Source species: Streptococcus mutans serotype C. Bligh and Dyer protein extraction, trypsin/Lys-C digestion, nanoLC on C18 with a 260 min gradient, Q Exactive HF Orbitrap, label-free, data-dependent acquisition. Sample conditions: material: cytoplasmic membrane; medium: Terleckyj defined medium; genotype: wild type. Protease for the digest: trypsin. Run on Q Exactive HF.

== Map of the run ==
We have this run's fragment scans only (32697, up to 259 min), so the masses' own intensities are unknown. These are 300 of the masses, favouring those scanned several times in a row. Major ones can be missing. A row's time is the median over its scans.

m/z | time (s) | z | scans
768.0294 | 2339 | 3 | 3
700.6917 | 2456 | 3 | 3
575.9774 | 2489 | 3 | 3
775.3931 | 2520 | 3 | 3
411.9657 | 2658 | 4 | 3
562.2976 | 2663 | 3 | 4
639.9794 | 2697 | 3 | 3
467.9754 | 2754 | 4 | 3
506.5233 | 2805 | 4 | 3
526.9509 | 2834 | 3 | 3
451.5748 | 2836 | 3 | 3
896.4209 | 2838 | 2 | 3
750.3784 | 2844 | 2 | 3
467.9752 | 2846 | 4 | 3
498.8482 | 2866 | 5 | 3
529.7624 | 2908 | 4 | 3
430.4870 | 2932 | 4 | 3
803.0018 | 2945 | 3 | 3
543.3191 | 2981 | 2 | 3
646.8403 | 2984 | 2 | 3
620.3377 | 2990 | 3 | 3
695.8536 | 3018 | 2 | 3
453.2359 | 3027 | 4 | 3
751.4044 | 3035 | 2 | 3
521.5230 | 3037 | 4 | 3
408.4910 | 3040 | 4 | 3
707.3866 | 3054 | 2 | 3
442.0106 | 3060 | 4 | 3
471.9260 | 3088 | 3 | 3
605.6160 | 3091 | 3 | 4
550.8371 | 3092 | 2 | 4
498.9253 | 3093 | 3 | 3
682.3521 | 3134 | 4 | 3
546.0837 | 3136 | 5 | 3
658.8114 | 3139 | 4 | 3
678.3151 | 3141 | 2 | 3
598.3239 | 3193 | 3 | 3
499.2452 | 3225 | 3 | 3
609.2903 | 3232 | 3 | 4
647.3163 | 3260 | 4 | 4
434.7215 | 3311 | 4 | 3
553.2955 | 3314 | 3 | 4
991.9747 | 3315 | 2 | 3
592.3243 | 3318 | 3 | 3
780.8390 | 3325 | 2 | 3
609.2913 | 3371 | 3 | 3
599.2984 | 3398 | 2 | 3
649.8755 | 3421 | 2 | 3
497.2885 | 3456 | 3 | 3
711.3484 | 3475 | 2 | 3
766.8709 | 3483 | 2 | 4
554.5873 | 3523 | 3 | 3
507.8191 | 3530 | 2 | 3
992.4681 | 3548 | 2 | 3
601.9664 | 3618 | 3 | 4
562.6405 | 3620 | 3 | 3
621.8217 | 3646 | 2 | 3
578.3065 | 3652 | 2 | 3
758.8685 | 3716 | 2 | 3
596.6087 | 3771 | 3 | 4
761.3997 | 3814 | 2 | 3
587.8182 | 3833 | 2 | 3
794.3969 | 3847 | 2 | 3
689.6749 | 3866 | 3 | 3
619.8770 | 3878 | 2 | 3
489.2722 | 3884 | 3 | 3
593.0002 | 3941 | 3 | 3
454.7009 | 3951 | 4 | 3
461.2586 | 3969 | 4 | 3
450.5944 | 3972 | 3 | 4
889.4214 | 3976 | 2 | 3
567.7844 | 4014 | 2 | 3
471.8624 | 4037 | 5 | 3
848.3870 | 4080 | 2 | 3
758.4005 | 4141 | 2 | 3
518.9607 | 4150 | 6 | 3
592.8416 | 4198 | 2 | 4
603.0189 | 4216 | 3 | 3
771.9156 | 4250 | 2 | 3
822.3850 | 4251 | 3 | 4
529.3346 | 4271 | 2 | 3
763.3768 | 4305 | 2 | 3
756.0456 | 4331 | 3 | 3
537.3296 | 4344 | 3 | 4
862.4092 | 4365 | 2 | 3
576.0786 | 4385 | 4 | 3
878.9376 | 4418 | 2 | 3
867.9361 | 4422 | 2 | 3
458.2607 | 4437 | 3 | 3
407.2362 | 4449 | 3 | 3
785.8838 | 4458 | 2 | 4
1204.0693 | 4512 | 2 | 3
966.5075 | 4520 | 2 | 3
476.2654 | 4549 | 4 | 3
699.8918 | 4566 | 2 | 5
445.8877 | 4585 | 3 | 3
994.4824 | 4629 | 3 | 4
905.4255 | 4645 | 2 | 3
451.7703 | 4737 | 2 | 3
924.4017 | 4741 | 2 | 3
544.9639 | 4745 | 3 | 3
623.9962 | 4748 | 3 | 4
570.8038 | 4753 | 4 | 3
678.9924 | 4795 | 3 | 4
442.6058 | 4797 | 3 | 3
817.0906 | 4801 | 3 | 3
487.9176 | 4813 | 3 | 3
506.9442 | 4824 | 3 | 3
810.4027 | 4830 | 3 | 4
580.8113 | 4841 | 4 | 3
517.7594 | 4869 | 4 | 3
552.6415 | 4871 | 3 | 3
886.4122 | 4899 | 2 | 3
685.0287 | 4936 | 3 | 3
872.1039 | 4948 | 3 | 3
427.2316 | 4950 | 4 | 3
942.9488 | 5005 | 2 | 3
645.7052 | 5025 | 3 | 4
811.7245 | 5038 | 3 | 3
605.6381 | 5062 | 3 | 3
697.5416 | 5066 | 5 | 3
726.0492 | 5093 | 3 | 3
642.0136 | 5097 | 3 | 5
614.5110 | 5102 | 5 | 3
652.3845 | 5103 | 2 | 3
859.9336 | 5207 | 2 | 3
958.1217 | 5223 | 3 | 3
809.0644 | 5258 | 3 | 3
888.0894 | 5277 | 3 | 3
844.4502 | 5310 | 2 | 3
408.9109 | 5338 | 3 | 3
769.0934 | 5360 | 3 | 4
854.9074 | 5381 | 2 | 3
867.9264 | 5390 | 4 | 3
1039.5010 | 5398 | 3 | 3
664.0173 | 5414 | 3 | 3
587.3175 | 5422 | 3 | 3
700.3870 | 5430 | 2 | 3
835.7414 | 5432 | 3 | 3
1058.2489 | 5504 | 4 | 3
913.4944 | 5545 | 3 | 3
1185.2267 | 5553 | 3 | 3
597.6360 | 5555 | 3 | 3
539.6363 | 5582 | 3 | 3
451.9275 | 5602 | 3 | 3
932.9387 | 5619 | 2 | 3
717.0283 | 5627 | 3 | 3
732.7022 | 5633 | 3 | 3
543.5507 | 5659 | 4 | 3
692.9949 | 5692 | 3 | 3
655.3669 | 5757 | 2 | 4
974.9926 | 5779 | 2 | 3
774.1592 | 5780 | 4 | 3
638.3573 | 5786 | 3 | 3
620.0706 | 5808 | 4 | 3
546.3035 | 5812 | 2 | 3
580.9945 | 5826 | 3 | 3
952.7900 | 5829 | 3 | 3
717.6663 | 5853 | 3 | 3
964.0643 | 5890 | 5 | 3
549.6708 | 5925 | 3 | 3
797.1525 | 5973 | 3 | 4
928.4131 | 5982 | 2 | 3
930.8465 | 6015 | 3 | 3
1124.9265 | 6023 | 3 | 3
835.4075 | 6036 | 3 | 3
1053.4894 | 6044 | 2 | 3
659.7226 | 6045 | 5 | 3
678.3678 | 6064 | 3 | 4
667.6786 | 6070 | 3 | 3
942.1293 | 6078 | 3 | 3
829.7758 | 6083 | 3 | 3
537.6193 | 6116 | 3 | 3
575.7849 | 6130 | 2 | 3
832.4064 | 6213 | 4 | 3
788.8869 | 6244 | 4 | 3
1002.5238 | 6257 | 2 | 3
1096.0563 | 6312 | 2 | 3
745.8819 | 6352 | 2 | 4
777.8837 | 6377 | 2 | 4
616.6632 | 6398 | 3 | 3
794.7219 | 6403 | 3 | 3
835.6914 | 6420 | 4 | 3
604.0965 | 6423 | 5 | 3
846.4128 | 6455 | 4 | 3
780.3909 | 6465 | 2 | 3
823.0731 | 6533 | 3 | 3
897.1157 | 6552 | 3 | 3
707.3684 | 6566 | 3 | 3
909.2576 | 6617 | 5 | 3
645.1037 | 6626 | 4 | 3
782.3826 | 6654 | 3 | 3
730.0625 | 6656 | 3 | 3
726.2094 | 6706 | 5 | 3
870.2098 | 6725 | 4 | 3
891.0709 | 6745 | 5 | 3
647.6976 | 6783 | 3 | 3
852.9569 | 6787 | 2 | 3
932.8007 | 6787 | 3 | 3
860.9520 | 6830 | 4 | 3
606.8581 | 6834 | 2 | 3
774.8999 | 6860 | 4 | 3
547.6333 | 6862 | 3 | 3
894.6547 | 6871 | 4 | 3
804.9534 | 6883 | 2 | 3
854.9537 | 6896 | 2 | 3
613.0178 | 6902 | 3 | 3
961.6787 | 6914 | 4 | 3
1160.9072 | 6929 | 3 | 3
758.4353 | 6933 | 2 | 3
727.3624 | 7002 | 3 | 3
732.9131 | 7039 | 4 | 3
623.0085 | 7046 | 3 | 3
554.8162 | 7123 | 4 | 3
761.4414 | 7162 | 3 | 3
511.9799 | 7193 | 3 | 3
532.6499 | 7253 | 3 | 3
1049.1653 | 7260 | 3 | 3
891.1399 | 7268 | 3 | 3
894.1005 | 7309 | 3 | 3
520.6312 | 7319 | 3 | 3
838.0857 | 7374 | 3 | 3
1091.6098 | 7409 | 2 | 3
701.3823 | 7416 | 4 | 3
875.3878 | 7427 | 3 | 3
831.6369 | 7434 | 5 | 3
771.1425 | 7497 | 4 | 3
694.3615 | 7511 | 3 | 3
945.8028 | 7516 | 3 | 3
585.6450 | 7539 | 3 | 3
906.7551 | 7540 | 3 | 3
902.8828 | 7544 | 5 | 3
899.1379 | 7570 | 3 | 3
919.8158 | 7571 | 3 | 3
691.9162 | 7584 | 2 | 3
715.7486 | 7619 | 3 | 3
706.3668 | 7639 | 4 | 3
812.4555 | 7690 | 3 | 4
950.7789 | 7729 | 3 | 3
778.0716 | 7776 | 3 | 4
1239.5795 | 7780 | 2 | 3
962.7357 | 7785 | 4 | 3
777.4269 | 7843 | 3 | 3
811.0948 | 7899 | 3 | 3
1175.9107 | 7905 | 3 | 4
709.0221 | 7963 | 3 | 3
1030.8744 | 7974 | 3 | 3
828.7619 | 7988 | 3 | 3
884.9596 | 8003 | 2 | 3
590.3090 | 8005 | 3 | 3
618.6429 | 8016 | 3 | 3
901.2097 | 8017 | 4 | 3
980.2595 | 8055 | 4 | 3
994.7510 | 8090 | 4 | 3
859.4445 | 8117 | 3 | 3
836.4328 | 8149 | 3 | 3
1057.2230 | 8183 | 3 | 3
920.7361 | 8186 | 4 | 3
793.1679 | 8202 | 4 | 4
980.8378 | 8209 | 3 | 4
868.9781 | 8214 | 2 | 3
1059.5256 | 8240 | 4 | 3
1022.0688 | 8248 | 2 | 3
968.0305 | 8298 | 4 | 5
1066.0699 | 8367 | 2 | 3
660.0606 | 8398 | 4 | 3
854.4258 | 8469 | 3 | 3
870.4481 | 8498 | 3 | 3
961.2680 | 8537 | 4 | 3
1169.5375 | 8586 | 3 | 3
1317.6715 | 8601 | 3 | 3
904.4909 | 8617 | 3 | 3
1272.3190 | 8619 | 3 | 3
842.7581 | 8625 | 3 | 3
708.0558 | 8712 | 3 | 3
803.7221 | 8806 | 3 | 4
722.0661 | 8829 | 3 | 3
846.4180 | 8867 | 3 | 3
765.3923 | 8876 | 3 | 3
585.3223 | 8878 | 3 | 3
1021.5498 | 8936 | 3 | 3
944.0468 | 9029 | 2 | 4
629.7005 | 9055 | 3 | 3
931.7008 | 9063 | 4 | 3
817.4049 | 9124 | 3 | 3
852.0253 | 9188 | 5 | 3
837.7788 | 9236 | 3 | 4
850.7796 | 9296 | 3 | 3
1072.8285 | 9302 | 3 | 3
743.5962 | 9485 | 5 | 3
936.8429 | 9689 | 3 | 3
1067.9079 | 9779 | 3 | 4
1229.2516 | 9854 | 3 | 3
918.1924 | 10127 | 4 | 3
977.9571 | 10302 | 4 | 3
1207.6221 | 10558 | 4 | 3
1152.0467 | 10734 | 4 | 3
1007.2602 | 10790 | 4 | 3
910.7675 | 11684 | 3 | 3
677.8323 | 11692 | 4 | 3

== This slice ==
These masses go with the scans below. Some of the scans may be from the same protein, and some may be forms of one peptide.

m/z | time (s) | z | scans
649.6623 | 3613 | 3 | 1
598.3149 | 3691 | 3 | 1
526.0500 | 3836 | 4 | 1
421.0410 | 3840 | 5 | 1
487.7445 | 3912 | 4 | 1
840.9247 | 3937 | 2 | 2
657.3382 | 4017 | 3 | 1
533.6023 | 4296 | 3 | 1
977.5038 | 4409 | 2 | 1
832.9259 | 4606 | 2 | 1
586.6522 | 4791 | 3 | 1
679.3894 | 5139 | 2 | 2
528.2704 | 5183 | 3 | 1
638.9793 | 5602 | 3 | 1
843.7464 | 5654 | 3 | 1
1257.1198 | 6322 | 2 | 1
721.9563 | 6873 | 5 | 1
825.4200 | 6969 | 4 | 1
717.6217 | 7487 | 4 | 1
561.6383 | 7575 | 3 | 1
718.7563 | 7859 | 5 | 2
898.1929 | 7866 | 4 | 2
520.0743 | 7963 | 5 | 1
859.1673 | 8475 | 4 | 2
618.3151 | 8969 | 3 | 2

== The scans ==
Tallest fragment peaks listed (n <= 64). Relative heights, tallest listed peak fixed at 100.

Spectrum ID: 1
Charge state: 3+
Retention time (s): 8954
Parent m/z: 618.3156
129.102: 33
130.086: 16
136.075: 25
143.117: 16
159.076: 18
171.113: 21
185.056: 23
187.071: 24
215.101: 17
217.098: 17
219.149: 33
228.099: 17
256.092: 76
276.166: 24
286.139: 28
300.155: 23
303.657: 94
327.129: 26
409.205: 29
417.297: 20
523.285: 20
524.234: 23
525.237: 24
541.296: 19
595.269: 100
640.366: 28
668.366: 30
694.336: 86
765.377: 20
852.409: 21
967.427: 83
Proposed sequence: EGLLQVFVDSAVADFDK, probability 99%
Source protein: Aspartate--tRNA(Asp/Asn) ligase (aspS1, Q8DSG3)
Labelled peaks: 409.205 y3 | 524.234 y4 | 595.269 y5 | 694.336 y6 | 765.377 y7 | 852.409 y8 | 967.427 y9 | 187.071 b2 | 300.155 b3 | 541.296 b5 | 640.366 b6 | 129.102 y1-H2O | 130.086 y1-NH3 | 525.237 y10-NH3 2+ | 523.285 b5-H2O | 159.076 a2 | 143.117 int. GL-CO | 171.113 int. GL | 215.101 int. VD | 286.139 int. VAD

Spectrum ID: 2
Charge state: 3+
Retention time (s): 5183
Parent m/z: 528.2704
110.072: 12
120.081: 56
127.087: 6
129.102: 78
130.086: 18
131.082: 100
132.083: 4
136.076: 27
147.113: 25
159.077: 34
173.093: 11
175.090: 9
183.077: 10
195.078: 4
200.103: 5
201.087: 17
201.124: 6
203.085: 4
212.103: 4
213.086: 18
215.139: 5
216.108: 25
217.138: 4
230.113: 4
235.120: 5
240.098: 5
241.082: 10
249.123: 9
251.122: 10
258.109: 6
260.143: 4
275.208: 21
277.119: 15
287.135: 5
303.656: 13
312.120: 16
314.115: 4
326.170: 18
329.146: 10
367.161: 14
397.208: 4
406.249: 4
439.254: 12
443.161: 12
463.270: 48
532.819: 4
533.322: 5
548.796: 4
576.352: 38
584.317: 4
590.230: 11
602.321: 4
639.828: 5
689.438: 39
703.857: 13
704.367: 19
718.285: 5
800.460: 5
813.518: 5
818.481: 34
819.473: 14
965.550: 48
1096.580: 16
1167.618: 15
Proposed sequence: SAQEAMFELLGMKK, probability 99%
Source protein: Aspartate--tRNA(Asp/Asn) ligase (aspS1, Q8DSG3)
Labelled peaks: 147.113 y1 | 275.208 y2 | 406.249 y3 | 463.270 y4 | 576.352 y5 | 689.438 y6 | 818.481 y7 | 965.550 y8 | 1096.580 y9 | 548.796 y9 2+ | 1167.618 y10 | 584.317 y10 2+ | 159.077 b2 | 287.135 b3 | 129.102 y1-H2O | 130.086 y1-NH3 | 639.828 y11-H2O 2+ | 703.857 y12-H2O 2+ | 131.082 a2 | 173.093 int. EA-CO | 175.090 int. AM-CO | 183.077 int. EA-H2O | 200.103 int. AQ | 201.087 int. EA | 203.085 int. AM | 230.113 int. QE-CO | 240.098 int. QE-H2O | 249.123 int. FE-CO | 258.109 int. QE | 260.143 int. MK | 277.119 int. FE | 329.146 int. AQE | 120.081 imm F

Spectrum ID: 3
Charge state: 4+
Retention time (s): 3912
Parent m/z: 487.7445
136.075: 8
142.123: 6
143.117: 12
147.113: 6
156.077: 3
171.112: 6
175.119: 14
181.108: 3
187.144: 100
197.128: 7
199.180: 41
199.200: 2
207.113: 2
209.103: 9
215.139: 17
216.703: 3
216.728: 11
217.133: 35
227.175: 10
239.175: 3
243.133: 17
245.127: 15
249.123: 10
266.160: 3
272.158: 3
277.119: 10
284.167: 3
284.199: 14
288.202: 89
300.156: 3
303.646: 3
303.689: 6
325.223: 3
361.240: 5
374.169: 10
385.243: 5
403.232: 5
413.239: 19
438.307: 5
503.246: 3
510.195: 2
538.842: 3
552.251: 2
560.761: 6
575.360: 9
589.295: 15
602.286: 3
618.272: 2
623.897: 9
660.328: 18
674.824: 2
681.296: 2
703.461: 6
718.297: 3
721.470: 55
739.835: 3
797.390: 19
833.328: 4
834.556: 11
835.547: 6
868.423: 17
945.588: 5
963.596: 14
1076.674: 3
Proposed sequence: LLPFELDN[Deamidated]HAHAGEDIR, probability 98%
Source protein: Aspartate--tRNA(Asp/Asn) ligase (aspS1, Q8DSG3)
Labelled peaks: 175.119 y1 | 288.202 y2 | 403.232 y3 | 589.295 y5 | 660.328 y6 | 797.390 y7 | 868.423 y8 | 503.246 y9 2+ | 560.761 y10 2+ | 374.169 y10 3+ | 618.272 y11 2+ | 674.824 y12 2+ | 227.175 b2 | 552.251 y10-NH3 2+ | 199.180 a2

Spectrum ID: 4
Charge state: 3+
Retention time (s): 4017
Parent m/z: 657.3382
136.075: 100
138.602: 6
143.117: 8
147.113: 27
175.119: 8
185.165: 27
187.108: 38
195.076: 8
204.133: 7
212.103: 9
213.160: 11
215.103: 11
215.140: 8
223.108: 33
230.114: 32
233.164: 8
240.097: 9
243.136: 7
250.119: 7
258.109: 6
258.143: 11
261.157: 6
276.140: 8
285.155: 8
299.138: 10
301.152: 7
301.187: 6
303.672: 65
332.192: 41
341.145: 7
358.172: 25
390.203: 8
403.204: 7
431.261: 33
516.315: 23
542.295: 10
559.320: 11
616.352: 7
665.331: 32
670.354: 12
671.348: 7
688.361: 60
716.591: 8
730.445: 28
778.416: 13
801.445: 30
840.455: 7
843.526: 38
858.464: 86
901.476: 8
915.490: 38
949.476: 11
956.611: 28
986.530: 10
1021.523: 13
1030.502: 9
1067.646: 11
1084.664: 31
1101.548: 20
Proposed sequence: M[Oxidation]KELFIGNYGLEQVGQK, probability 99%
Source protein: Aspartate--tRNA(Asp/Asn) ligase (aspS1, Q8DSG3)
Labelled peaks: 147.113 y1 | 332.192 y3 | 431.261 y4 | 559.320 y5 | 688.361 y6 | 801.445 y7 | 858.464 y8 | 1021.523 y9 | 276.140 b2 | 665.331 b5 | 778.416 b6 | 949.476 b8 | 258.143 y2-NH3 | 542.295 y5-NH3 | 670.354 y6-H2O | 840.455 y8-H2O | 215.140 int. EL-CO | 230.114 int. EQ-CO | 233.164 int. LF-CO | 240.097 int. EQ-H2O | 243.136 int. EL | 258.109 int. EQ | 261.157 int. LF | 285.155 int. IGN | 390.203 int. ELF | 136.075 imm Y

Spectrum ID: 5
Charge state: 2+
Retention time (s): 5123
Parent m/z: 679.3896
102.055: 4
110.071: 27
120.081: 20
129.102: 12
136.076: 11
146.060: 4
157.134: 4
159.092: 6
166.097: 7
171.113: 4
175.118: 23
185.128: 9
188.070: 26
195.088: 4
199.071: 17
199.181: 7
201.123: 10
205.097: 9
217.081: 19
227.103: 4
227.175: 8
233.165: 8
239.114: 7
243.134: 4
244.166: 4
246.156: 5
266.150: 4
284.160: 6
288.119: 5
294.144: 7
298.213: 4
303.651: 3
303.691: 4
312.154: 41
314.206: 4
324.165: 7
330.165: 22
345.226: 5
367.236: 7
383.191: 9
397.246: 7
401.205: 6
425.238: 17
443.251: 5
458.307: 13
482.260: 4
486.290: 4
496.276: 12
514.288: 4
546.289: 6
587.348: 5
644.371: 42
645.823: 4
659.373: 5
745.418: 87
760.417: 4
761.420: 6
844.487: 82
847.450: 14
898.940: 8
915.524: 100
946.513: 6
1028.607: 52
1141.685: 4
Proposed sequence: ESILAVTGEIVAR, probability 99%
Source protein: Aspartate--tRNA(Asp/Asn) ligase (aspS1, Q8DSG3)
Labelled peaks: 175.118 y1 | 246.156 y2 | 345.226 y3 | 458.307 y4 | 587.348 y5 | 644.371 y6 | 745.418 y7 | 844.487 y8 | 915.524 y9 | 1028.607 y10 | 1141.685 y11 | 217.081 b2 | 330.165 b3 | 443.251 b4 | 514.288 b5 | 199.071 b2-H2O | 312.154 b3-H2O | 425.238 b4-H2O | 496.276 b5-H2O | 102.055 a1 | 486.290 a5 | 157.134 int. LA-CO | 171.113 int. AV | 185.128 int. LA | 199.181 int. IL-CO | 201.123 int. SI | 227.175 int. IL | 243.134 int. EI | 288.119 int. TGE | 298.213 int. ILA | 314.206 int. SIL | 401.205 int. TGEI
Apparently also in the isolation window: FIQKELADAAVSTIEIER/3 at m/z 678.37, with 546.289 y4 | 659.373 y5 | 760.417 y6 | 847.450 y7 | 946.513 y8

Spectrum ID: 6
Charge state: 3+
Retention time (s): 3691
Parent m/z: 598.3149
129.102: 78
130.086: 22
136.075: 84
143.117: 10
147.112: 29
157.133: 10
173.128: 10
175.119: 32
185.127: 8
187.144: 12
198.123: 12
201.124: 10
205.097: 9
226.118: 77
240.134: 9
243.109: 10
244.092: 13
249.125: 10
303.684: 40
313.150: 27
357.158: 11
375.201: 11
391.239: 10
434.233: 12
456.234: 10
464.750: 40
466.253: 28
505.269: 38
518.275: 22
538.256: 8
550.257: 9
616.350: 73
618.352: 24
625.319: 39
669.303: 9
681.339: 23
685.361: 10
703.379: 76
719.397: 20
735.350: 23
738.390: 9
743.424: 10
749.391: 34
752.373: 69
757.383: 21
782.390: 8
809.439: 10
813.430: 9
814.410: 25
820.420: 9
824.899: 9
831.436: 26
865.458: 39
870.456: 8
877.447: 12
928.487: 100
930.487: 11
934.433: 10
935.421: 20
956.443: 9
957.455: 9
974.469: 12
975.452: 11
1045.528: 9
Proposed sequence: KNQFYALPQSPQMLK, probability 99%
Source protein: Aspartate--tRNA(Asp/Asn) ligase (aspS1, Q8DSG3)
Labelled peaks: 147.112 y1 | 391.239 y3 | 616.350 y5 | 703.379 y6 | 831.436 y7 | 928.487 y8 | 464.750 y8 2+ | 518.275 b4 | 681.339 b5 | 752.373 b6 | 865.458 b7 | 129.102 y1-H2O | 130.086 y1-NH3 | 685.361 y6-H2O | 813.430 y7-H2O | 814.410 y7-NH3 | 456.234 y8-NH3 2+ | 226.118 b2-NH3 | 735.350 b6-NH3 | 157.133 int. AL-CO | 185.127 int. AL | 243.109 int. NQ | 313.150 int. PQS | 357.158 int. PQM | 669.303 int. PQSPQM | 136.075 imm Y

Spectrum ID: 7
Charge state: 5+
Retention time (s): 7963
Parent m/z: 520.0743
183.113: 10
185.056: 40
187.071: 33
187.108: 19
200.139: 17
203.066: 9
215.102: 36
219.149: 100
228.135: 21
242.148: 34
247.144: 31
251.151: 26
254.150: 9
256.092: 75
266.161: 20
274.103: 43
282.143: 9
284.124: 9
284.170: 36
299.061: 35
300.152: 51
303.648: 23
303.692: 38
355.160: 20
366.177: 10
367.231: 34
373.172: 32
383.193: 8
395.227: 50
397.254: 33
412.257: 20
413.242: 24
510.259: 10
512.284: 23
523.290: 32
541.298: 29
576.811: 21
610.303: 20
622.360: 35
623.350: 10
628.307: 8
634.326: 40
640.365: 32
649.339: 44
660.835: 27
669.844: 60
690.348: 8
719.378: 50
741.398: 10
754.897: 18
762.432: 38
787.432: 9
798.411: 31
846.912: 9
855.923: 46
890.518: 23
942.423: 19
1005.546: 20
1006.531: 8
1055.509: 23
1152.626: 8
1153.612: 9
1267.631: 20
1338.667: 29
Compared with scan 1, this peptide measures about 743.41 Da heavier. Shared peaks include that scan's b2, b3, b5 and b6. Moved by the same mass: scan 1's y3 to 1152.626 (y9 here), y4 to 1267.631 (y10 here), y5 to 1338.667 (y11 here).
Proposed sequence: EGLLQVFVDSAVADFDKLHDLHK, probability 99%
Source protein: Aspartate--tRNA(Asp/Asn) ligase (aspS1, Q8DSG3)
Labelled peaks: 284.170 y2 | 397.254 y3 | 512.284 y4 | 649.339 y5 | 762.432 y6 | 890.518 y7 | 1005.546 y8 | 1152.626 y9 | 576.811 y9 2+ | 1267.631 y10 | 634.326 y10 2+ | 1338.667 y11 | 669.844 y11 2+ | 719.378 y12 2+ | 754.897 y13 2+ | 798.411 y14 2+ | 855.923 y15 2+ | 187.071 b2 | 300.152 b3 | 413.242 b4 | 541.298 b5 | 640.365 b6 | 787.432 b7 | 266.161 y2-H2O | 660.835 y11-H2O 2+ | 846.912 y15-H2O 2+ | 282.143 b3-H2O | 395.227 b4-H2O | 523.290 b5-H2O | 622.360 b6-H2O | 185.056 int. DS-H2O | 187.108 int. VD-CO | 200.139 int. QV-CO | 203.066 int. DS | 215.102 int. VD | 219.149 int. VF-CO | 228.135 int. QV | 242.148 int. LQ | 247.144 int. VF | 251.151 int. LH | 256.092 int. DSA-H2O | 274.103 int. DSA | 366.177 int. LHD | 373.172 int. VDSA | 412.257 int. GLLQ

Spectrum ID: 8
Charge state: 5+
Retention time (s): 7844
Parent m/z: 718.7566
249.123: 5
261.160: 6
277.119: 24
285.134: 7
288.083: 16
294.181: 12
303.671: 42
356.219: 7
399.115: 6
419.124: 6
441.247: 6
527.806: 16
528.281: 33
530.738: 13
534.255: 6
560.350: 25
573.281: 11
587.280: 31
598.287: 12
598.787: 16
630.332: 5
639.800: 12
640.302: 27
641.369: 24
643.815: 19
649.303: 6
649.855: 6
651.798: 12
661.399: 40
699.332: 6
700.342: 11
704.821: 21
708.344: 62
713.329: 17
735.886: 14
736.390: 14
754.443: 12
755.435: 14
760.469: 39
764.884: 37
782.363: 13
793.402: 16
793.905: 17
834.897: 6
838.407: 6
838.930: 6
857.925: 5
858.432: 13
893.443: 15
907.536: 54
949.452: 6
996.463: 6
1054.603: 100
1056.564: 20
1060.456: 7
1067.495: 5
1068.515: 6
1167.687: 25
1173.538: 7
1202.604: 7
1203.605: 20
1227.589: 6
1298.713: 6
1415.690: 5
Proposed sequence: STFKDHNTELLELFEAEDGDMIFFVTGSLKR, probability 99%
Source protein: Aspartate--tRNA(Asp/Asn) ligase (aspS1, Q8DSG3)
Labelled peaks: 560.350 y5 | 661.399 y6 | 760.469 y7 | 907.536 y8 | 1054.603 y9 | 527.806 y9 2+ | 1167.687 y10 | 1298.713 y11 | 735.886 y13 2+ | 793.402 y14 2+ | 857.925 y15 2+ | 893.443 y16 2+ | 1060.456 b9 | 530.738 b9 2+ | 1173.538 b10 | 587.280 b10 2+ | 643.815 b11 2+ | 1415.690 b12 | 708.344 b12 2+ | 764.884 b13 2+ | 838.407 b14 2+ | 949.452 y17-NH3 2+ | 699.332 b12-H2O 2+ | 249.123 int. TF | 261.160 int. LF | 277.119 int. FE | 288.083 int. DGD | 356.219 int. ELL | 419.124 int. DGDM | 736.390 y13 2+ M+1 | 793.905 y14 2+ M+1
Apparently also in the isolation window: FHNFHVVDAQTEIEFDDAIISFFK/4 at m/z 718.10, with 285.134 b2 | 294.181 y2 | 441.247 y3 | 528.281 y4 | 754.443 y6 | 996.463 b8 | 1202.604 y10

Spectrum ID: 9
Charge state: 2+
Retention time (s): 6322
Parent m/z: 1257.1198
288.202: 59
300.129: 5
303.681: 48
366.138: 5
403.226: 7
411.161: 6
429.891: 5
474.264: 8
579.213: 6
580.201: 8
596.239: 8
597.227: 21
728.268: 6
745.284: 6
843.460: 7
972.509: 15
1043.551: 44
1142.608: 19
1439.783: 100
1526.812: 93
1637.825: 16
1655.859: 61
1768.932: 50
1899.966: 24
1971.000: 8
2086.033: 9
Proposed sequence: NGQGADAMLESPSLVAEQQLADLR, probability 99%
Source protein: a variant or close relative of Aspartate--tRNA(Asp/Asn) ligase (aspS1, Q8DSG3)
Labelled peaks: 288.202 y2 | 403.226 y3 | 474.264 y4 | 843.460 y7 | 972.509 y8 | 1043.551 y9 | 1142.608 y10 | 1439.783 y13 | 1526.812 y14 | 1655.859 y15 | 1768.932 y16 | 1899.966 y17 | 1971.000 y18 | 2086.033 y19 | 300.129 b3 | 745.284 b8 | 1637.825 y15-H2O | 411.161 b5-NH3 | 596.239 b7-H2O | 597.227 b7-NH3 | 728.268 b8-NH3

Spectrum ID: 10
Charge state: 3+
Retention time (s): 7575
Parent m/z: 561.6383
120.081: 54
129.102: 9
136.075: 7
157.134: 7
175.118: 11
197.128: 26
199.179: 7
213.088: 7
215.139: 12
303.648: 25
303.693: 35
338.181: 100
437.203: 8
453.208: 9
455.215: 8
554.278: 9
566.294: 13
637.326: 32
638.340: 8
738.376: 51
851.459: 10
Proposed sequence: EIETVFLLTALDYR, probability 99%
Source protein: Phosphopantetheine adenylyltransferase (coaD, Q8DVH2)
Labelled peaks: 175.118 y1 | 338.181 y2 | 453.208 y3 | 566.294 y4 | 637.326 y5 | 738.376 y6 | 851.459 y7 | 455.215 b4-H2O | 554.278 b5-H2O | 215.139 a2 | 120.081 imm F | 136.075 imm Y

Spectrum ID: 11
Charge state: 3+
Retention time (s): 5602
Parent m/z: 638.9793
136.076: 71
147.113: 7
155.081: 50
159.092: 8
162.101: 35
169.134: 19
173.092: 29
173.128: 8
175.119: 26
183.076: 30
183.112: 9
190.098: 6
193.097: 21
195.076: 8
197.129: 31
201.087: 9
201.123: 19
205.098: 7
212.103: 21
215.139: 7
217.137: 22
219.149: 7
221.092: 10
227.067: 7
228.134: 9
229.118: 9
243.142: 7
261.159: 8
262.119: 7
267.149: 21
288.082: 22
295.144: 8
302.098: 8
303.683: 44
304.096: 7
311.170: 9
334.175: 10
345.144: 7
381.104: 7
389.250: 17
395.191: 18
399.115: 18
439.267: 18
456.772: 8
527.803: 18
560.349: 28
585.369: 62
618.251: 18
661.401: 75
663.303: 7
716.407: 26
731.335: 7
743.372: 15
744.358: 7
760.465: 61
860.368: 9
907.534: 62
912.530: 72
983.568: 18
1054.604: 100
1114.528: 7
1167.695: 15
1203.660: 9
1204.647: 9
Against scan 8, the neutral mass is about 1674.83 Da lighter. The peaks in common include that scan's y5, y6, y7, y8, y9, y9 2+ and y10.
Proposed sequence: EAEDGDMIFFVTGSLKR, probability 99%
Source protein: Aspartate--tRNA(Asp/Asn) ligase (aspS1, Q8DSG3)
Labelled peaks: 175.119 y1 | 560.349 y5 | 661.401 y6 | 760.465 y7 | 907.534 y8 | 1054.604 y9 | 527.803 y9 2+ | 1167.695 y10 | 201.087 b2 | 183.076 b2-H2O | 173.092 a2 | 288.082 int. DGD | 302.098 int. EDG | 304.096 int. GDM

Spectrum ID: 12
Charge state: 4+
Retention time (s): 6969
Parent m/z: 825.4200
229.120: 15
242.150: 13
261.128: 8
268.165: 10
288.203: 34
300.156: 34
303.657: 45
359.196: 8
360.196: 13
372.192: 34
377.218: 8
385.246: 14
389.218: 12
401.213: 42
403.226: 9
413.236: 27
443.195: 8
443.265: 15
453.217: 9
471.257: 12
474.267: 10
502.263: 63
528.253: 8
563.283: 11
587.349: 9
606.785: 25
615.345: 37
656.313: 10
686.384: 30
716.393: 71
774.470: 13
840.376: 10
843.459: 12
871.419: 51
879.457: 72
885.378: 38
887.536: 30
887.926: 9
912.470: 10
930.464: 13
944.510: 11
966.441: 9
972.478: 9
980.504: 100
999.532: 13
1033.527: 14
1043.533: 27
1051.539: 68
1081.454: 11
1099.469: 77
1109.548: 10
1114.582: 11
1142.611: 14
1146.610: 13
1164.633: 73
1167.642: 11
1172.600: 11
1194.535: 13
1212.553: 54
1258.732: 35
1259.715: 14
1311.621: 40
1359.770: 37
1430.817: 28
Relative to scan 9, the neutral mass is about 785.43 Da heavier. The peaks in common include scan 9's y2, y3, y4, y7, y9 and y10.
Proposed sequence: EVIAFPKN[Deamidated]GQGADAMLESPSLVAEQQLADLR, probability 80%; else something unlisted, probability 20%
Source protein: a variant or close relative of Aspartate--tRNA(Asp/Asn) ligase (aspS1, Q8DSG3), if the peptide is right
Labelled peaks: 288.203 y2 | 403.226 y3 | 474.267 y4 | 587.349 y5 | 843.459 y7 | 1043.533 y9 | 1142.611 y10 | 229.120 b2 | 413.236 b4 | 930.464 b18 2+ | 563.283 b11-NH3 2+ | 1311.621 b13-NH3 | 656.313 b13-NH3 2+

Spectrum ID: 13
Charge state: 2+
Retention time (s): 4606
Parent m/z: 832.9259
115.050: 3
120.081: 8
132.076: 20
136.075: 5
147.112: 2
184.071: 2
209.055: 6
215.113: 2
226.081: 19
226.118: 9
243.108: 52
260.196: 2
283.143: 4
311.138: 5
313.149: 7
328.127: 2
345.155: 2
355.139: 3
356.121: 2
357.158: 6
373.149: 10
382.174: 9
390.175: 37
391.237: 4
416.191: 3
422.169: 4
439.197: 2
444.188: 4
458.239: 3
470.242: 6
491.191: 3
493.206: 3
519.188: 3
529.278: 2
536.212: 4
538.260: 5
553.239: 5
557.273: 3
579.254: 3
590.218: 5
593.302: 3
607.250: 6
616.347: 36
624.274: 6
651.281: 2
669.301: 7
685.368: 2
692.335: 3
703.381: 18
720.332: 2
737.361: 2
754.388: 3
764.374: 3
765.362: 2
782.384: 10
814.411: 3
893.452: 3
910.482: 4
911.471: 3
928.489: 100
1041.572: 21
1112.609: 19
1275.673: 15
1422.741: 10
Relative to scan 6, the neutral mass is about 128.09 Da lighter. The peaks in common include scan 6's y1, y3, y5, y6 and y8. Moved by the same mass: scan 6's b6 to 624.274 (b5 here), b7 to 737.361 (b6 here).
Proposed sequence: NQFYALPQSPQMLK, probability 99%
Source protein: Aspartate--tRNA(Asp/Asn) ligase (aspS1, Q8DSG3)
Labelled peaks: 147.112 y1 | 260.196 y2 | 391.237 y3 | 616.347 y5 | 703.381 y6 | 928.489 y8 | 1041.572 y9 | 1112.609 y10 | 1275.673 y11 | 1422.741 y12 | 243.108 b2 | 390.175 b3 | 553.239 b4 | 624.274 b5 | 737.361 b6 | 685.368 y6-H2O | 814.411 y7-NH3 | 910.482 y8-H2O | 911.471 y8-NH3 | 226.081 b2-NH3 | 373.149 b3-NH3 | 536.212 b4-NH3 | 607.250 b5-NH3 | 720.332 b6-NH3 | 215.113 a2 | 226.118 int. PQ | 283.143 int. FY-CO | 311.138 int. FY | 313.149 int. PQS | 357.158 int. PQM | 382.174 int. FYA | 439.197 int. QFY | 444.188 int. SPQM | 470.242 int. PQML | 538.260 int. PQSPQ | 669.301 int. PQSPQM | 120.081 imm F | 136.075 imm Y

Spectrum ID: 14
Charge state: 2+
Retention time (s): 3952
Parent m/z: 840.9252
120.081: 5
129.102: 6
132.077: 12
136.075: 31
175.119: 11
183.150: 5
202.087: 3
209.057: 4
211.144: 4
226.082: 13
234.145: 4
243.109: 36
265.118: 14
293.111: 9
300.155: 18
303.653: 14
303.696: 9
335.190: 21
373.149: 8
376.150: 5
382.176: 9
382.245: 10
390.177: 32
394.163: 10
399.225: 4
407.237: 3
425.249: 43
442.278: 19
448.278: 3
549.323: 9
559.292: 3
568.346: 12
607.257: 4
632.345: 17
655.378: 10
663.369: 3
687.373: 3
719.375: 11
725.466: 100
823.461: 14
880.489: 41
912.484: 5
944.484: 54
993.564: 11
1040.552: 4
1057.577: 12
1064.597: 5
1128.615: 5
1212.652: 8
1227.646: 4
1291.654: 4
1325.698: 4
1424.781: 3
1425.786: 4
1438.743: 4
Relative to scan 13, this peptide measures about 16.00 Da heavier. The peaks in common include scan 13's b2 and b3. Moved by the same mass: that scan's y3 to 407.237, y5 to 632.345, y6 to 719.375, y8 to 944.484, y9 to 1057.577.
Proposed sequence: NQFYALPQSPQM[Oxidation]LK, probability 99%
Source protein: Aspartate--tRNA(Asp/Asn) ligase (aspS1, Q8DSG3)
Labelled peaks: 407.237 y3 | 632.345 y5 | 719.375 y6 | 944.484 y8 | 1057.577 y9 | 1128.615 y10 | 1291.654 y11 | 1438.743 y12 | 243.109 b2 | 390.177 b3 | 129.102 y1-H2O | 568.346 y5-CH4SO | 655.378 y6-CH4SO | 880.489 y8-CH4SO | 1040.552 y9-NH3 | 226.082 b2-NH3 | 373.149 b3-NH3 | 607.257 b5-NH3 | 382.176 int. FYA | 120.081 imm F | 136.075 imm Y

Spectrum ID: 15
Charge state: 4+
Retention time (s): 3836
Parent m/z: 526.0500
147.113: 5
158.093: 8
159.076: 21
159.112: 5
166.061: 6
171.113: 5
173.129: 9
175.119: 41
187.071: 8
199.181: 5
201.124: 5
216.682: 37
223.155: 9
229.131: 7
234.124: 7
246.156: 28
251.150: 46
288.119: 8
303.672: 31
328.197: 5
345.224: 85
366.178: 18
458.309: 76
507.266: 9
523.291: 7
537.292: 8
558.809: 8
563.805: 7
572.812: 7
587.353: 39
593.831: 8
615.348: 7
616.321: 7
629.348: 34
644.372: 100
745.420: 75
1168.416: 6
Compared with scan 5, this peptide measures about 743.41 Da heavier. The peaks in common include that scan's y1, y2, y3, y4, y5, y6 and y7.
Proposed sequence: LHDLHKESILAVTGEIVAR, probability 99%
Source protein: Aspartate--tRNA(Asp/Asn) ligase (aspS1, Q8DSG3)
Labelled peaks: 175.119 y1 | 246.156 y2 | 345.224 y3 | 458.309 y4 | 587.353 y5 | 644.372 y6 | 745.420 y7 | 251.150 b2 | 366.178 b3 | 616.321 b5 | 537.292 b9 2+ | 593.831 b10 2+ | 629.348 b11 2+ | 158.093 y1-NH3 | 229.131 y2-NH3 | 328.197 y3-NH3 | 223.155 a2 | 159.076 int. TG | 171.113 int. AV | 173.129 int. SI-CO | 187.071 int. GE | 201.124 int. SI | 288.119 int. TGE

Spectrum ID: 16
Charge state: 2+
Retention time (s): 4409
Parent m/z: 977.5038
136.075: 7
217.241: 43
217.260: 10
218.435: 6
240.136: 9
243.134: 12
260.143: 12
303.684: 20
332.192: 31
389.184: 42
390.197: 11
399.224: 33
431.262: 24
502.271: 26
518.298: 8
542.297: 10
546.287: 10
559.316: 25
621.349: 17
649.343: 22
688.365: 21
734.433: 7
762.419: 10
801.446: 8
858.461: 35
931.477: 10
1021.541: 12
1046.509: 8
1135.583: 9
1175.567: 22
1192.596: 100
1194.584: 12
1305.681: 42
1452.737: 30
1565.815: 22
Compared with scan 4, the neutral mass is about 16.00 Da lighter. Recurring here: that scan's y3, y4, y5, y6, y7, y8 and y9. Moved by the same mass: scan 4's b2 to 260.143, b5 to 649.343, b6 to 762.419.
Proposed sequence: MKELFIGNYGLEQVGQK, probability 90%
Source protein: Aspartate--tRNA(Asp/Asn) ligase (aspS1, Q8DSG3)
Labelled peaks: 332.192 y3 | 431.262 y4 | 559.316 y5 | 688.365 y6 | 801.446 y7 | 858.461 y8 | 1021.541 y9 | 1135.583 y10 | 1192.596 y11 | 1305.681 y12 | 1452.737 y13 | 1565.815 y14 | 260.143 b2 | 389.184 b3 | 502.271 b4 | 649.343 b5 | 762.419 b6 | 542.297 y5-NH3 | 1175.567 y11-NH3 | 243.134 int. EL | 518.298 int. KELF | 136.075 imm Y

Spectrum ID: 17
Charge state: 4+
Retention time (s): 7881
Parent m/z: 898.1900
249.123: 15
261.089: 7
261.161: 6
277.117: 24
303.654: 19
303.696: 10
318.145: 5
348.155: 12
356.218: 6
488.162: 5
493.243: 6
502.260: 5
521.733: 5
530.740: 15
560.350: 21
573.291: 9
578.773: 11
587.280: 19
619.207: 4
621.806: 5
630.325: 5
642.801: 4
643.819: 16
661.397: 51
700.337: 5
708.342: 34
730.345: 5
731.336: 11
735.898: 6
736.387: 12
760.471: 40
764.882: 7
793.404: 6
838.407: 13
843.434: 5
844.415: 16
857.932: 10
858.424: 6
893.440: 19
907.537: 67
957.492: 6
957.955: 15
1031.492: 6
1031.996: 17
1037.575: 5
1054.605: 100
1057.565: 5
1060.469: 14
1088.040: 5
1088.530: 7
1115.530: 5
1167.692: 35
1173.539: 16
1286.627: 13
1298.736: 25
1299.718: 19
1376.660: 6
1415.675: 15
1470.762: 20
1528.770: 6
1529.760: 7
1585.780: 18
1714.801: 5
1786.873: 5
Same neutral mass as scan 8, in a different charge state. Shared peaks include scan 8's y8, y9, y10, y11, y13 2+, y14 2+, y15 2+ and y16 2+.
Proposed sequence: STFKDHNTELLELFEAEDGDMIFFVTGSLKR, probability 99%
Source protein: Aspartate--tRNA(Asp/Asn) ligase (aspS1, Q8DSG3)
Labelled peaks: 560.350 y5 | 661.397 y6 | 760.471 y7 | 907.537 y8 | 1054.605 y9 | 1167.692 y10 | 1298.736 y11 | 1470.762 y13 | 735.898 y13 2+ | 1585.780 y14 | 793.404 y14 2+ | 857.932 y15 2+ | 893.440 y16 2+ | 957.955 y17 2+ | 1031.492 y18 2+ | 1088.040 y19 2+ | 1060.469 b9 | 530.740 b9 2+ | 1173.539 b10 | 587.280 b10 2+ | 1286.627 b11 | 643.819 b11 2+ | 1415.675 b12 | 708.342 b12 2+ | 1528.770 b13 | 764.882 b13 2+ | 838.407 b14 2+ | 1037.575 y9-NH3 | 318.145 b3-H2O | 521.733 b9-H2O 2+ | 578.773 b10-NH3 2+ | 1786.873 b15-H2O | 249.123 int. TF | 261.161 int. LF | 277.117 int. FE | 348.155 int. FEA | 356.218 int. ELL | 1529.760 b13 M+1

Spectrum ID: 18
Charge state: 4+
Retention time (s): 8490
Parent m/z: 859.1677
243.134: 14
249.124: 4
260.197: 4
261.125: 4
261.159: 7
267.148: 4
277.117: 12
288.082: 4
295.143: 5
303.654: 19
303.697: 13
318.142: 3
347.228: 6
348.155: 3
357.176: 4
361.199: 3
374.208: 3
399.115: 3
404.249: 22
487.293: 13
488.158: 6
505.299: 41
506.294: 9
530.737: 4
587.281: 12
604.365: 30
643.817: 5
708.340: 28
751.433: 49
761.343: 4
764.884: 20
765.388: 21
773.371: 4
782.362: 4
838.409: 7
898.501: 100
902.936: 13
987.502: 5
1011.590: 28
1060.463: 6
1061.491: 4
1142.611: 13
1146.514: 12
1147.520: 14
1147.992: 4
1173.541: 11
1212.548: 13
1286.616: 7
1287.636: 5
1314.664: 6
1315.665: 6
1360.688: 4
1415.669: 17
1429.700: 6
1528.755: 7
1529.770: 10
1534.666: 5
Relative to scan 17, the neutral mass is about 156.09 Da lighter. Shared peaks include scan 17's b10 2+, b11, b11 2+, b12, b12 2+, b13, b13 2+ and b14 2+. Moved by the same mass: that scan's y6 to 505.299 (y5 here), y8 to 751.433 (y7 here), y9 to 898.501 (y8 here), y10 to 1011.590 (y9 here), y13 to 1314.664 (y12 here).
Proposed sequence: STFKDHNTELLELFEAEDGDMIFFVTGSLK, probability 99%
Source protein: Aspartate--tRNA(Asp/Asn) ligase (aspS1, Q8DSG3)
Labelled peaks: 260.197 y2 | 347.228 y3 | 404.249 y4 | 505.299 y5 | 604.365 y6 | 751.433 y7 | 898.501 y8 | 1011.590 y9 | 506.294 y9 2+ | 1142.611 y10 | 1314.664 y12 | 1429.700 y13 | 1060.463 b9 | 530.737 b9 2+ | 1173.541 b10 | 587.281 b10 2+ | 1286.616 b11 | 643.817 b11 2+ | 1415.669 b12 | 708.340 b12 2+ | 1528.755 b13 | 764.884 b13 2+ | 838.409 b14 2+ | 902.936 b15 2+ | 1146.514 b20 2+ | 487.293 y5-H2O | 318.142 b3-H2O | 243.134 int. EL | 249.124 int. TF | 261.159 int. LF | 267.148 int. FF-CO | 277.117 int. FE | 288.082 int. DGD | 295.143 int. FF | 348.155 int. FEA | 765.388 b13 2+ M+1 | 1315.665 y12 M+1 | 1529.770 b13 M+1

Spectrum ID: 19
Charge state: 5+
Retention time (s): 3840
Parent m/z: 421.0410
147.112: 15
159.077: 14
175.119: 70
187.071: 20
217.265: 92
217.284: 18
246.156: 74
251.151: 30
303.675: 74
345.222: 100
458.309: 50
The same neutral mass as scan 15, in a different charge state and at about the same time. Recurring here: scan 15's b2, y1, y2, y3 and y4.
Proposed sequence: LHDLHKESILAVTGEIVAR, probability 90%
Source protein: Aspartate--tRNA(Asp/Asn) ligase (aspS1, Q8DSG3)
Labelled peaks: 175.119 y1 | 246.156 y2 | 345.222 y3 | 458.309 y4 | 251.151 b2 | 159.077 int. TG | 187.071 int. GE

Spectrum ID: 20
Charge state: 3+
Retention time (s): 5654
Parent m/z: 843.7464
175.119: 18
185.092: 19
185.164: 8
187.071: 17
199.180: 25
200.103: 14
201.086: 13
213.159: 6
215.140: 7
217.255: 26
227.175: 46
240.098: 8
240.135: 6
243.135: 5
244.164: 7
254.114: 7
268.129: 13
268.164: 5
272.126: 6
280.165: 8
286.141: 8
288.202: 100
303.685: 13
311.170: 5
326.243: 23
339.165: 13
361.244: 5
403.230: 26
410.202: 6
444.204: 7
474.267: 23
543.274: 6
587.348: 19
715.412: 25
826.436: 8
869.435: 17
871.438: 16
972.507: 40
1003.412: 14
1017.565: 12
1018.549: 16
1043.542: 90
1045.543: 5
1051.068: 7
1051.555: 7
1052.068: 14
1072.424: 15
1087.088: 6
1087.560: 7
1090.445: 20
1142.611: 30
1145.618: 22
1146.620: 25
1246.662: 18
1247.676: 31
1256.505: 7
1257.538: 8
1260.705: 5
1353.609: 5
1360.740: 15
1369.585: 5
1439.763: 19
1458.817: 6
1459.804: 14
Relative to scan 9, the neutral mass is about 15.99 Da heavier. Recurring here: that scan's y2, y3, y4, y8, y9, y10 and y13.
Proposed sequence: NGQGADAM[Oxidation]LESPSLVAEQQLADLR, probability 90%
Source protein: a variant or close relative of Aspartate--tRNA(Asp/Asn) ligase (aspS1, Q8DSG3)
Labelled peaks: 175.119 y1 | 288.202 y2 | 403.230 y3 | 474.267 y4 | 587.348 y5 | 715.412 y6 | 972.507 y8 | 1043.542 y9 | 1142.611 y10 | 1439.763 y13 | 1003.412 b10 | 1090.445 b11 | 826.436 y7-NH3 | 1072.424 b11-H2O | 1256.505 b13-H2O | 1369.585 b14-H2O | 185.092 int. SP | 185.164 int. LV-CO | 187.071 int. AD | 201.086 int. AE | 213.159 int. LV | 215.140 int. LE-CO | 243.135 int. LE | 254.114 int. SPS-H2O | 272.126 int. SPS

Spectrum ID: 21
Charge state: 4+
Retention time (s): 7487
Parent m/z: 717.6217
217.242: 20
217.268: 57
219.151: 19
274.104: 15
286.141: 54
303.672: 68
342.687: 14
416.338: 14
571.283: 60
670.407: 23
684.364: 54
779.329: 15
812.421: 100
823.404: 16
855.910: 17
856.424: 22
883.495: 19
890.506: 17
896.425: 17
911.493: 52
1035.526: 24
Against scan 7, the neutral mass is about 271.12 Da heavier. Shared peaks include scan 7's y7 and y15 2+. Moved by the same mass: scan 7's b3 to 571.283 (b5 here), b4 to 684.364 (b6 here), b5 to 812.421 (b7 here), b6 to 911.493 (b8 here).
Proposed sequence: DREGLLQVFVDSAVADFDKLHDLHK, probability 90%
Source protein: Aspartate--tRNA(Asp/Asn) ligase (aspS1, Q8DSG3)
Labelled peaks: 890.506 y7 | 855.910 y15 2+ | 571.283 b5 | 286.141 b5 2+ | 684.364 b6 | 342.687 b6 2+ | 812.421 b7 | 911.493 b8 | 883.495 a8 | 274.104 int. DSA

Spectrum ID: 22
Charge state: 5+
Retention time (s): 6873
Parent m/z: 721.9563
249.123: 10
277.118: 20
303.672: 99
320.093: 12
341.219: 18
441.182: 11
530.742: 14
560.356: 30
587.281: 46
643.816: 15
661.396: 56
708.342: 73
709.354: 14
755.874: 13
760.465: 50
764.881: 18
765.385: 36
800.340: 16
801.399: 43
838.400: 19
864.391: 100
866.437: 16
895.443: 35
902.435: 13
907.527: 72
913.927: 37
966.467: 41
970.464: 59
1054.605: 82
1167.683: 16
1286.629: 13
Against scan 8, this peptide measures about 16.00 Da heavier. Recurring here: that scan's b12 2+, b13 2+, y5, y6, y7, y8, y9 and y10. Shifted by that mass, divided by the ion's charge: that scan's y14 2+ to 801.399.
Proposed sequence: STFKDHNTELLELFEAEDGDM[Oxidation]IFFVTGSLKR, probability 90%
Source protein: Aspartate--tRNA(Asp/Asn) ligase (aspS1, Q8DSG3)
Labelled peaks: 560.356 y5 | 661.396 y6 | 760.465 y7 | 907.527 y8 | 1054.605 y9 | 1167.683 y10 | 801.399 y14 2+ | 530.742 b9 2+ | 587.281 b10 2+ | 1286.629 b11 | 643.816 b11 2+ | 708.342 b12 2+ | 764.881 b13 2+ | 755.874 b13-H2O 2+ | 249.123 int. TF | 277.118 int. FE

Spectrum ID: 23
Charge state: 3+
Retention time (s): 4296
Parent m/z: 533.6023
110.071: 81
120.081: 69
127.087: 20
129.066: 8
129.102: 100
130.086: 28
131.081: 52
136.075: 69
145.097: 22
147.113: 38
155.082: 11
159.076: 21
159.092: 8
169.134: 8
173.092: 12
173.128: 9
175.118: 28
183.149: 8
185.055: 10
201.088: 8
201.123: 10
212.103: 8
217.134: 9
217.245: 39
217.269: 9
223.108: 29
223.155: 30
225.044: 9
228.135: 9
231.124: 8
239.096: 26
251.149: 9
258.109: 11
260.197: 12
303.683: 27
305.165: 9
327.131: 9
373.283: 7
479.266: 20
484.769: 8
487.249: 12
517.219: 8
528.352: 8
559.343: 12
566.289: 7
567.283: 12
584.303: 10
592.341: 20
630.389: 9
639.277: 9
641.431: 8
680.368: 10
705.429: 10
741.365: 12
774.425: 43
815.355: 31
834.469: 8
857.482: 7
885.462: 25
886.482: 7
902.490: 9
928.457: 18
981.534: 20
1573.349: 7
Relative to scan 2, the neutral mass is about 16.00 Da heavier. Shared peaks include that scan's b2 and y1. Shifted by that mass: that scan's y4 to 479.266, y5 to 592.341, y6 to 705.429, y7 to 834.469, y8 to 981.534.
Proposed sequence: SAQEAMFELLGM[Oxidation]KK, probability 99%
Source protein: Aspartate--tRNA(Asp/Asn) ligase (aspS1, Q8DSG3)
Labelled peaks: 147.113 y1 | 479.266 y4 | 592.341 y5 | 705.429 y6 | 834.469 y7 | 981.534 y8 | 159.076 b2 | 129.102 y1-H2O | 130.086 y1-NH3 | 641.431 y6-CH4SO | 131.081 a2 | 120.081 imm F
Apparently also in the isolation window: TAINSPIQGSAADILK/3 at m/z 533.63, with 173.092 b2 | 260.197 y2 | 487.249 b5 | 559.343 y5 | 584.303 b6 | 902.490 y9

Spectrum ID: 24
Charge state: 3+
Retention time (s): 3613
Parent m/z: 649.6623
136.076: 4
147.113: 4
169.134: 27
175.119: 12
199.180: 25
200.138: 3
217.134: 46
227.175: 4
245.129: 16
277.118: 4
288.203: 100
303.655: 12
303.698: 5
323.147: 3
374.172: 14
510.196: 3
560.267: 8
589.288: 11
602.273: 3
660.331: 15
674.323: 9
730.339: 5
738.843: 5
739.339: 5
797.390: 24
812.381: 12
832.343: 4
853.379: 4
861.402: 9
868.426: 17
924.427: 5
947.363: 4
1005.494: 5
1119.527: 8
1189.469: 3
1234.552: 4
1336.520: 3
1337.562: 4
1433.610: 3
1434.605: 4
Against scan 3, this peptide measures about 0.98 Da lighter. Shared peaks include that scan's b2, y1, y2, y5, y6, y7 and y8. Moved by the same mass, divided by the ion's charge: that scan's y10 2+ to 560.267, y12 2+ to 674.323.
Proposed sequence: LLPFELDNHAHAGEDIR, probability 99%
Source protein: Aspartate--tRNA(Asp/Asn) ligase (aspS1, Q8DSG3)
Labelled peaks: 175.119 y1 | 288.203 y2 | 589.288 y5 | 660.331 y6 | 797.390 y7 | 868.426 y8 | 1005.494 y9 | 1119.527 y10 | 560.267 y10 2+ | 1234.552 y11 | 674.323 y12 2+ | 738.843 y13 2+ | 812.381 y14 2+ | 227.175 b2 | 730.339 y13-NH3 2+ | 199.180 a2 | 217.134 int. PF-CO | 245.129 int. PF | 277.118 int. FE | 323.147 int. NHA | 374.172 int. PFE | 739.339 y13 2+ M+1

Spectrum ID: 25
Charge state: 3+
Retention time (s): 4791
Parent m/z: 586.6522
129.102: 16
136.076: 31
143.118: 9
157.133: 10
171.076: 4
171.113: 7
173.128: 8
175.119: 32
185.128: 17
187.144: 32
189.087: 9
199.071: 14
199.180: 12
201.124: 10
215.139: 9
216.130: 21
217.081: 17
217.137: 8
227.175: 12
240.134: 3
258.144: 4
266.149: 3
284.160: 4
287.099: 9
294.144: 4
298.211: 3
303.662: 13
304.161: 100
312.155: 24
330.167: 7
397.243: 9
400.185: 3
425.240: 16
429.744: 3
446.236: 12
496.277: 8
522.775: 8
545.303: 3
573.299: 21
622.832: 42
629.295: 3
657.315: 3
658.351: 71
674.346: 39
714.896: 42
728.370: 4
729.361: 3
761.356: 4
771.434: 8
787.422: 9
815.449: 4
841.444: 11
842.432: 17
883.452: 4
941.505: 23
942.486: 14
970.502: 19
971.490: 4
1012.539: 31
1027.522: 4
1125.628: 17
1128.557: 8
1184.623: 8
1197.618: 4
Relative to scan 5, the neutral mass is about 400.17 Da heavier. Recurring here: that scan's b2, b3 and y1.
Proposed sequence: ESILAVTGEIVARDER, probability 99%
Source protein: Aspartate--tRNA(Asp/Asn) ligase (aspS1, Q8DSG3)
Labelled peaks: 175.119 y1 | 304.161 y2 | 429.744 y7 2+ | 522.775 y9 2+ | 573.299 y10 2+ | 622.832 y11 2+ | 658.351 y12 2+ | 714.896 y13 2+ | 217.081 b2 | 330.167 b3 | 629.295 y5-NH3 | 728.370 y6-NH3 | 841.444 y7-NH3 | 970.502 y8-NH3 | 1027.522 y9-NH3 | 1128.557 y10-NH3 | 199.071 b2-H2O | 312.155 b3-H2O | 425.240 b4-H2O | 496.277 b5-H2O | 189.087 a2 | 143.118 int. AV-CO | 157.133 int. LA-CO | 171.113 int. AV | 173.128 int. SI-CO | 185.128 int. LA | 199.180 int. IL-CO | 201.124 int. SI | 227.175 int. IL | 240.134 int. VTG-H2O | 258.144 int. VTG | 298.211 int. ILA

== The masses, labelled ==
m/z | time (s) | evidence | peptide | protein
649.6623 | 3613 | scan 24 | LLPFELDNHAHAGEDIR | aspS1
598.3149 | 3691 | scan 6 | KNQFYALPQSPQMLK | aspS1
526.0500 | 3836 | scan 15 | LHDLHKESILAVTGEIVAR | aspS1
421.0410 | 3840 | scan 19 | LHDLHKESILAVTGEIVAR | aspS1
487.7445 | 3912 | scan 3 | LLPFELDN[Deamidated]HAHAGEDIR | aspS1
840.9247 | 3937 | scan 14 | NQFYALPQSPQM[Oxidation]LK | aspS1
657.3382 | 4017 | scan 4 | M[Oxidation]KELFIGNYGLEQVGQK | aspS1
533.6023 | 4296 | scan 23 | SAQEAMFELLGM[Oxidation]KK | aspS1
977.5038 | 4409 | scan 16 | MKELFIGNYGLEQVGQK | aspS1
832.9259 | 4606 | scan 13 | NQFYALPQSPQMLK | aspS1
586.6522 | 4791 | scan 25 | ESILAVTGEIVARDER | aspS1
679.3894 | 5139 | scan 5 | ESILAVTGEIVAR | aspS1
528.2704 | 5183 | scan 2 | SAQEAMFELLGMKK | aspS1
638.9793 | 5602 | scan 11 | EAEDGDMIFFVTGSLKR | aspS1
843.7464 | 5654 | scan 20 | NGQGADAM[Oxidation]LESPSLVAEQQLADLR | a variant or close relative of aspS1
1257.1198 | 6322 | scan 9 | NGQGADAMLESPSLVAEQQLADLR | a variant or close relative of aspS1
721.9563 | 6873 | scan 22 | STFKDHNTELLELFEAEDGDM[Oxidation]IFFVTGSLKR | aspS1
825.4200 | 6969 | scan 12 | EVIAFPKN[Deamidated]GQGADAMLESPSLVAEQQLADLR (uncertain) | a variant or close relative of aspS1, if the peptide is right
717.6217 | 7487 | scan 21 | DREGLLQVFVDSAVADFDKLHDLHK | aspS1
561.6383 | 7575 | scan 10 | EIETVFLLTALDYR | coaD
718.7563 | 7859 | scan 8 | STFKDHNTELLELFEAEDGDMIFFVTGSLKR | aspS1
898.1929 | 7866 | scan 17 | STFKDHNTELLELFEAEDGDMIFFVTGSLKR | aspS1
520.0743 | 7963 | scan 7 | EGLLQVFVDSAVADFDKLHDLHK | aspS1
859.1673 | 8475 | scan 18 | STFKDHNTELLELFEAEDGDMIFFVTGSLK | aspS1
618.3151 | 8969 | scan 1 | EGLLQVFVDSAVADFDK | aspS1

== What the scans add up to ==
- Scans 1, 2, 3, 4, 5, 6, 7, 8, 9, 11, 13, 14, 15, 16, 17, 18, 19, 20, 21, 22, 23, 24 and 25: 15 peptides of Aspartate--tRNA(Asp/Asn) ligase (aspS1, Q8DSG3) or of its close relatives. Scan 12 may belong here too.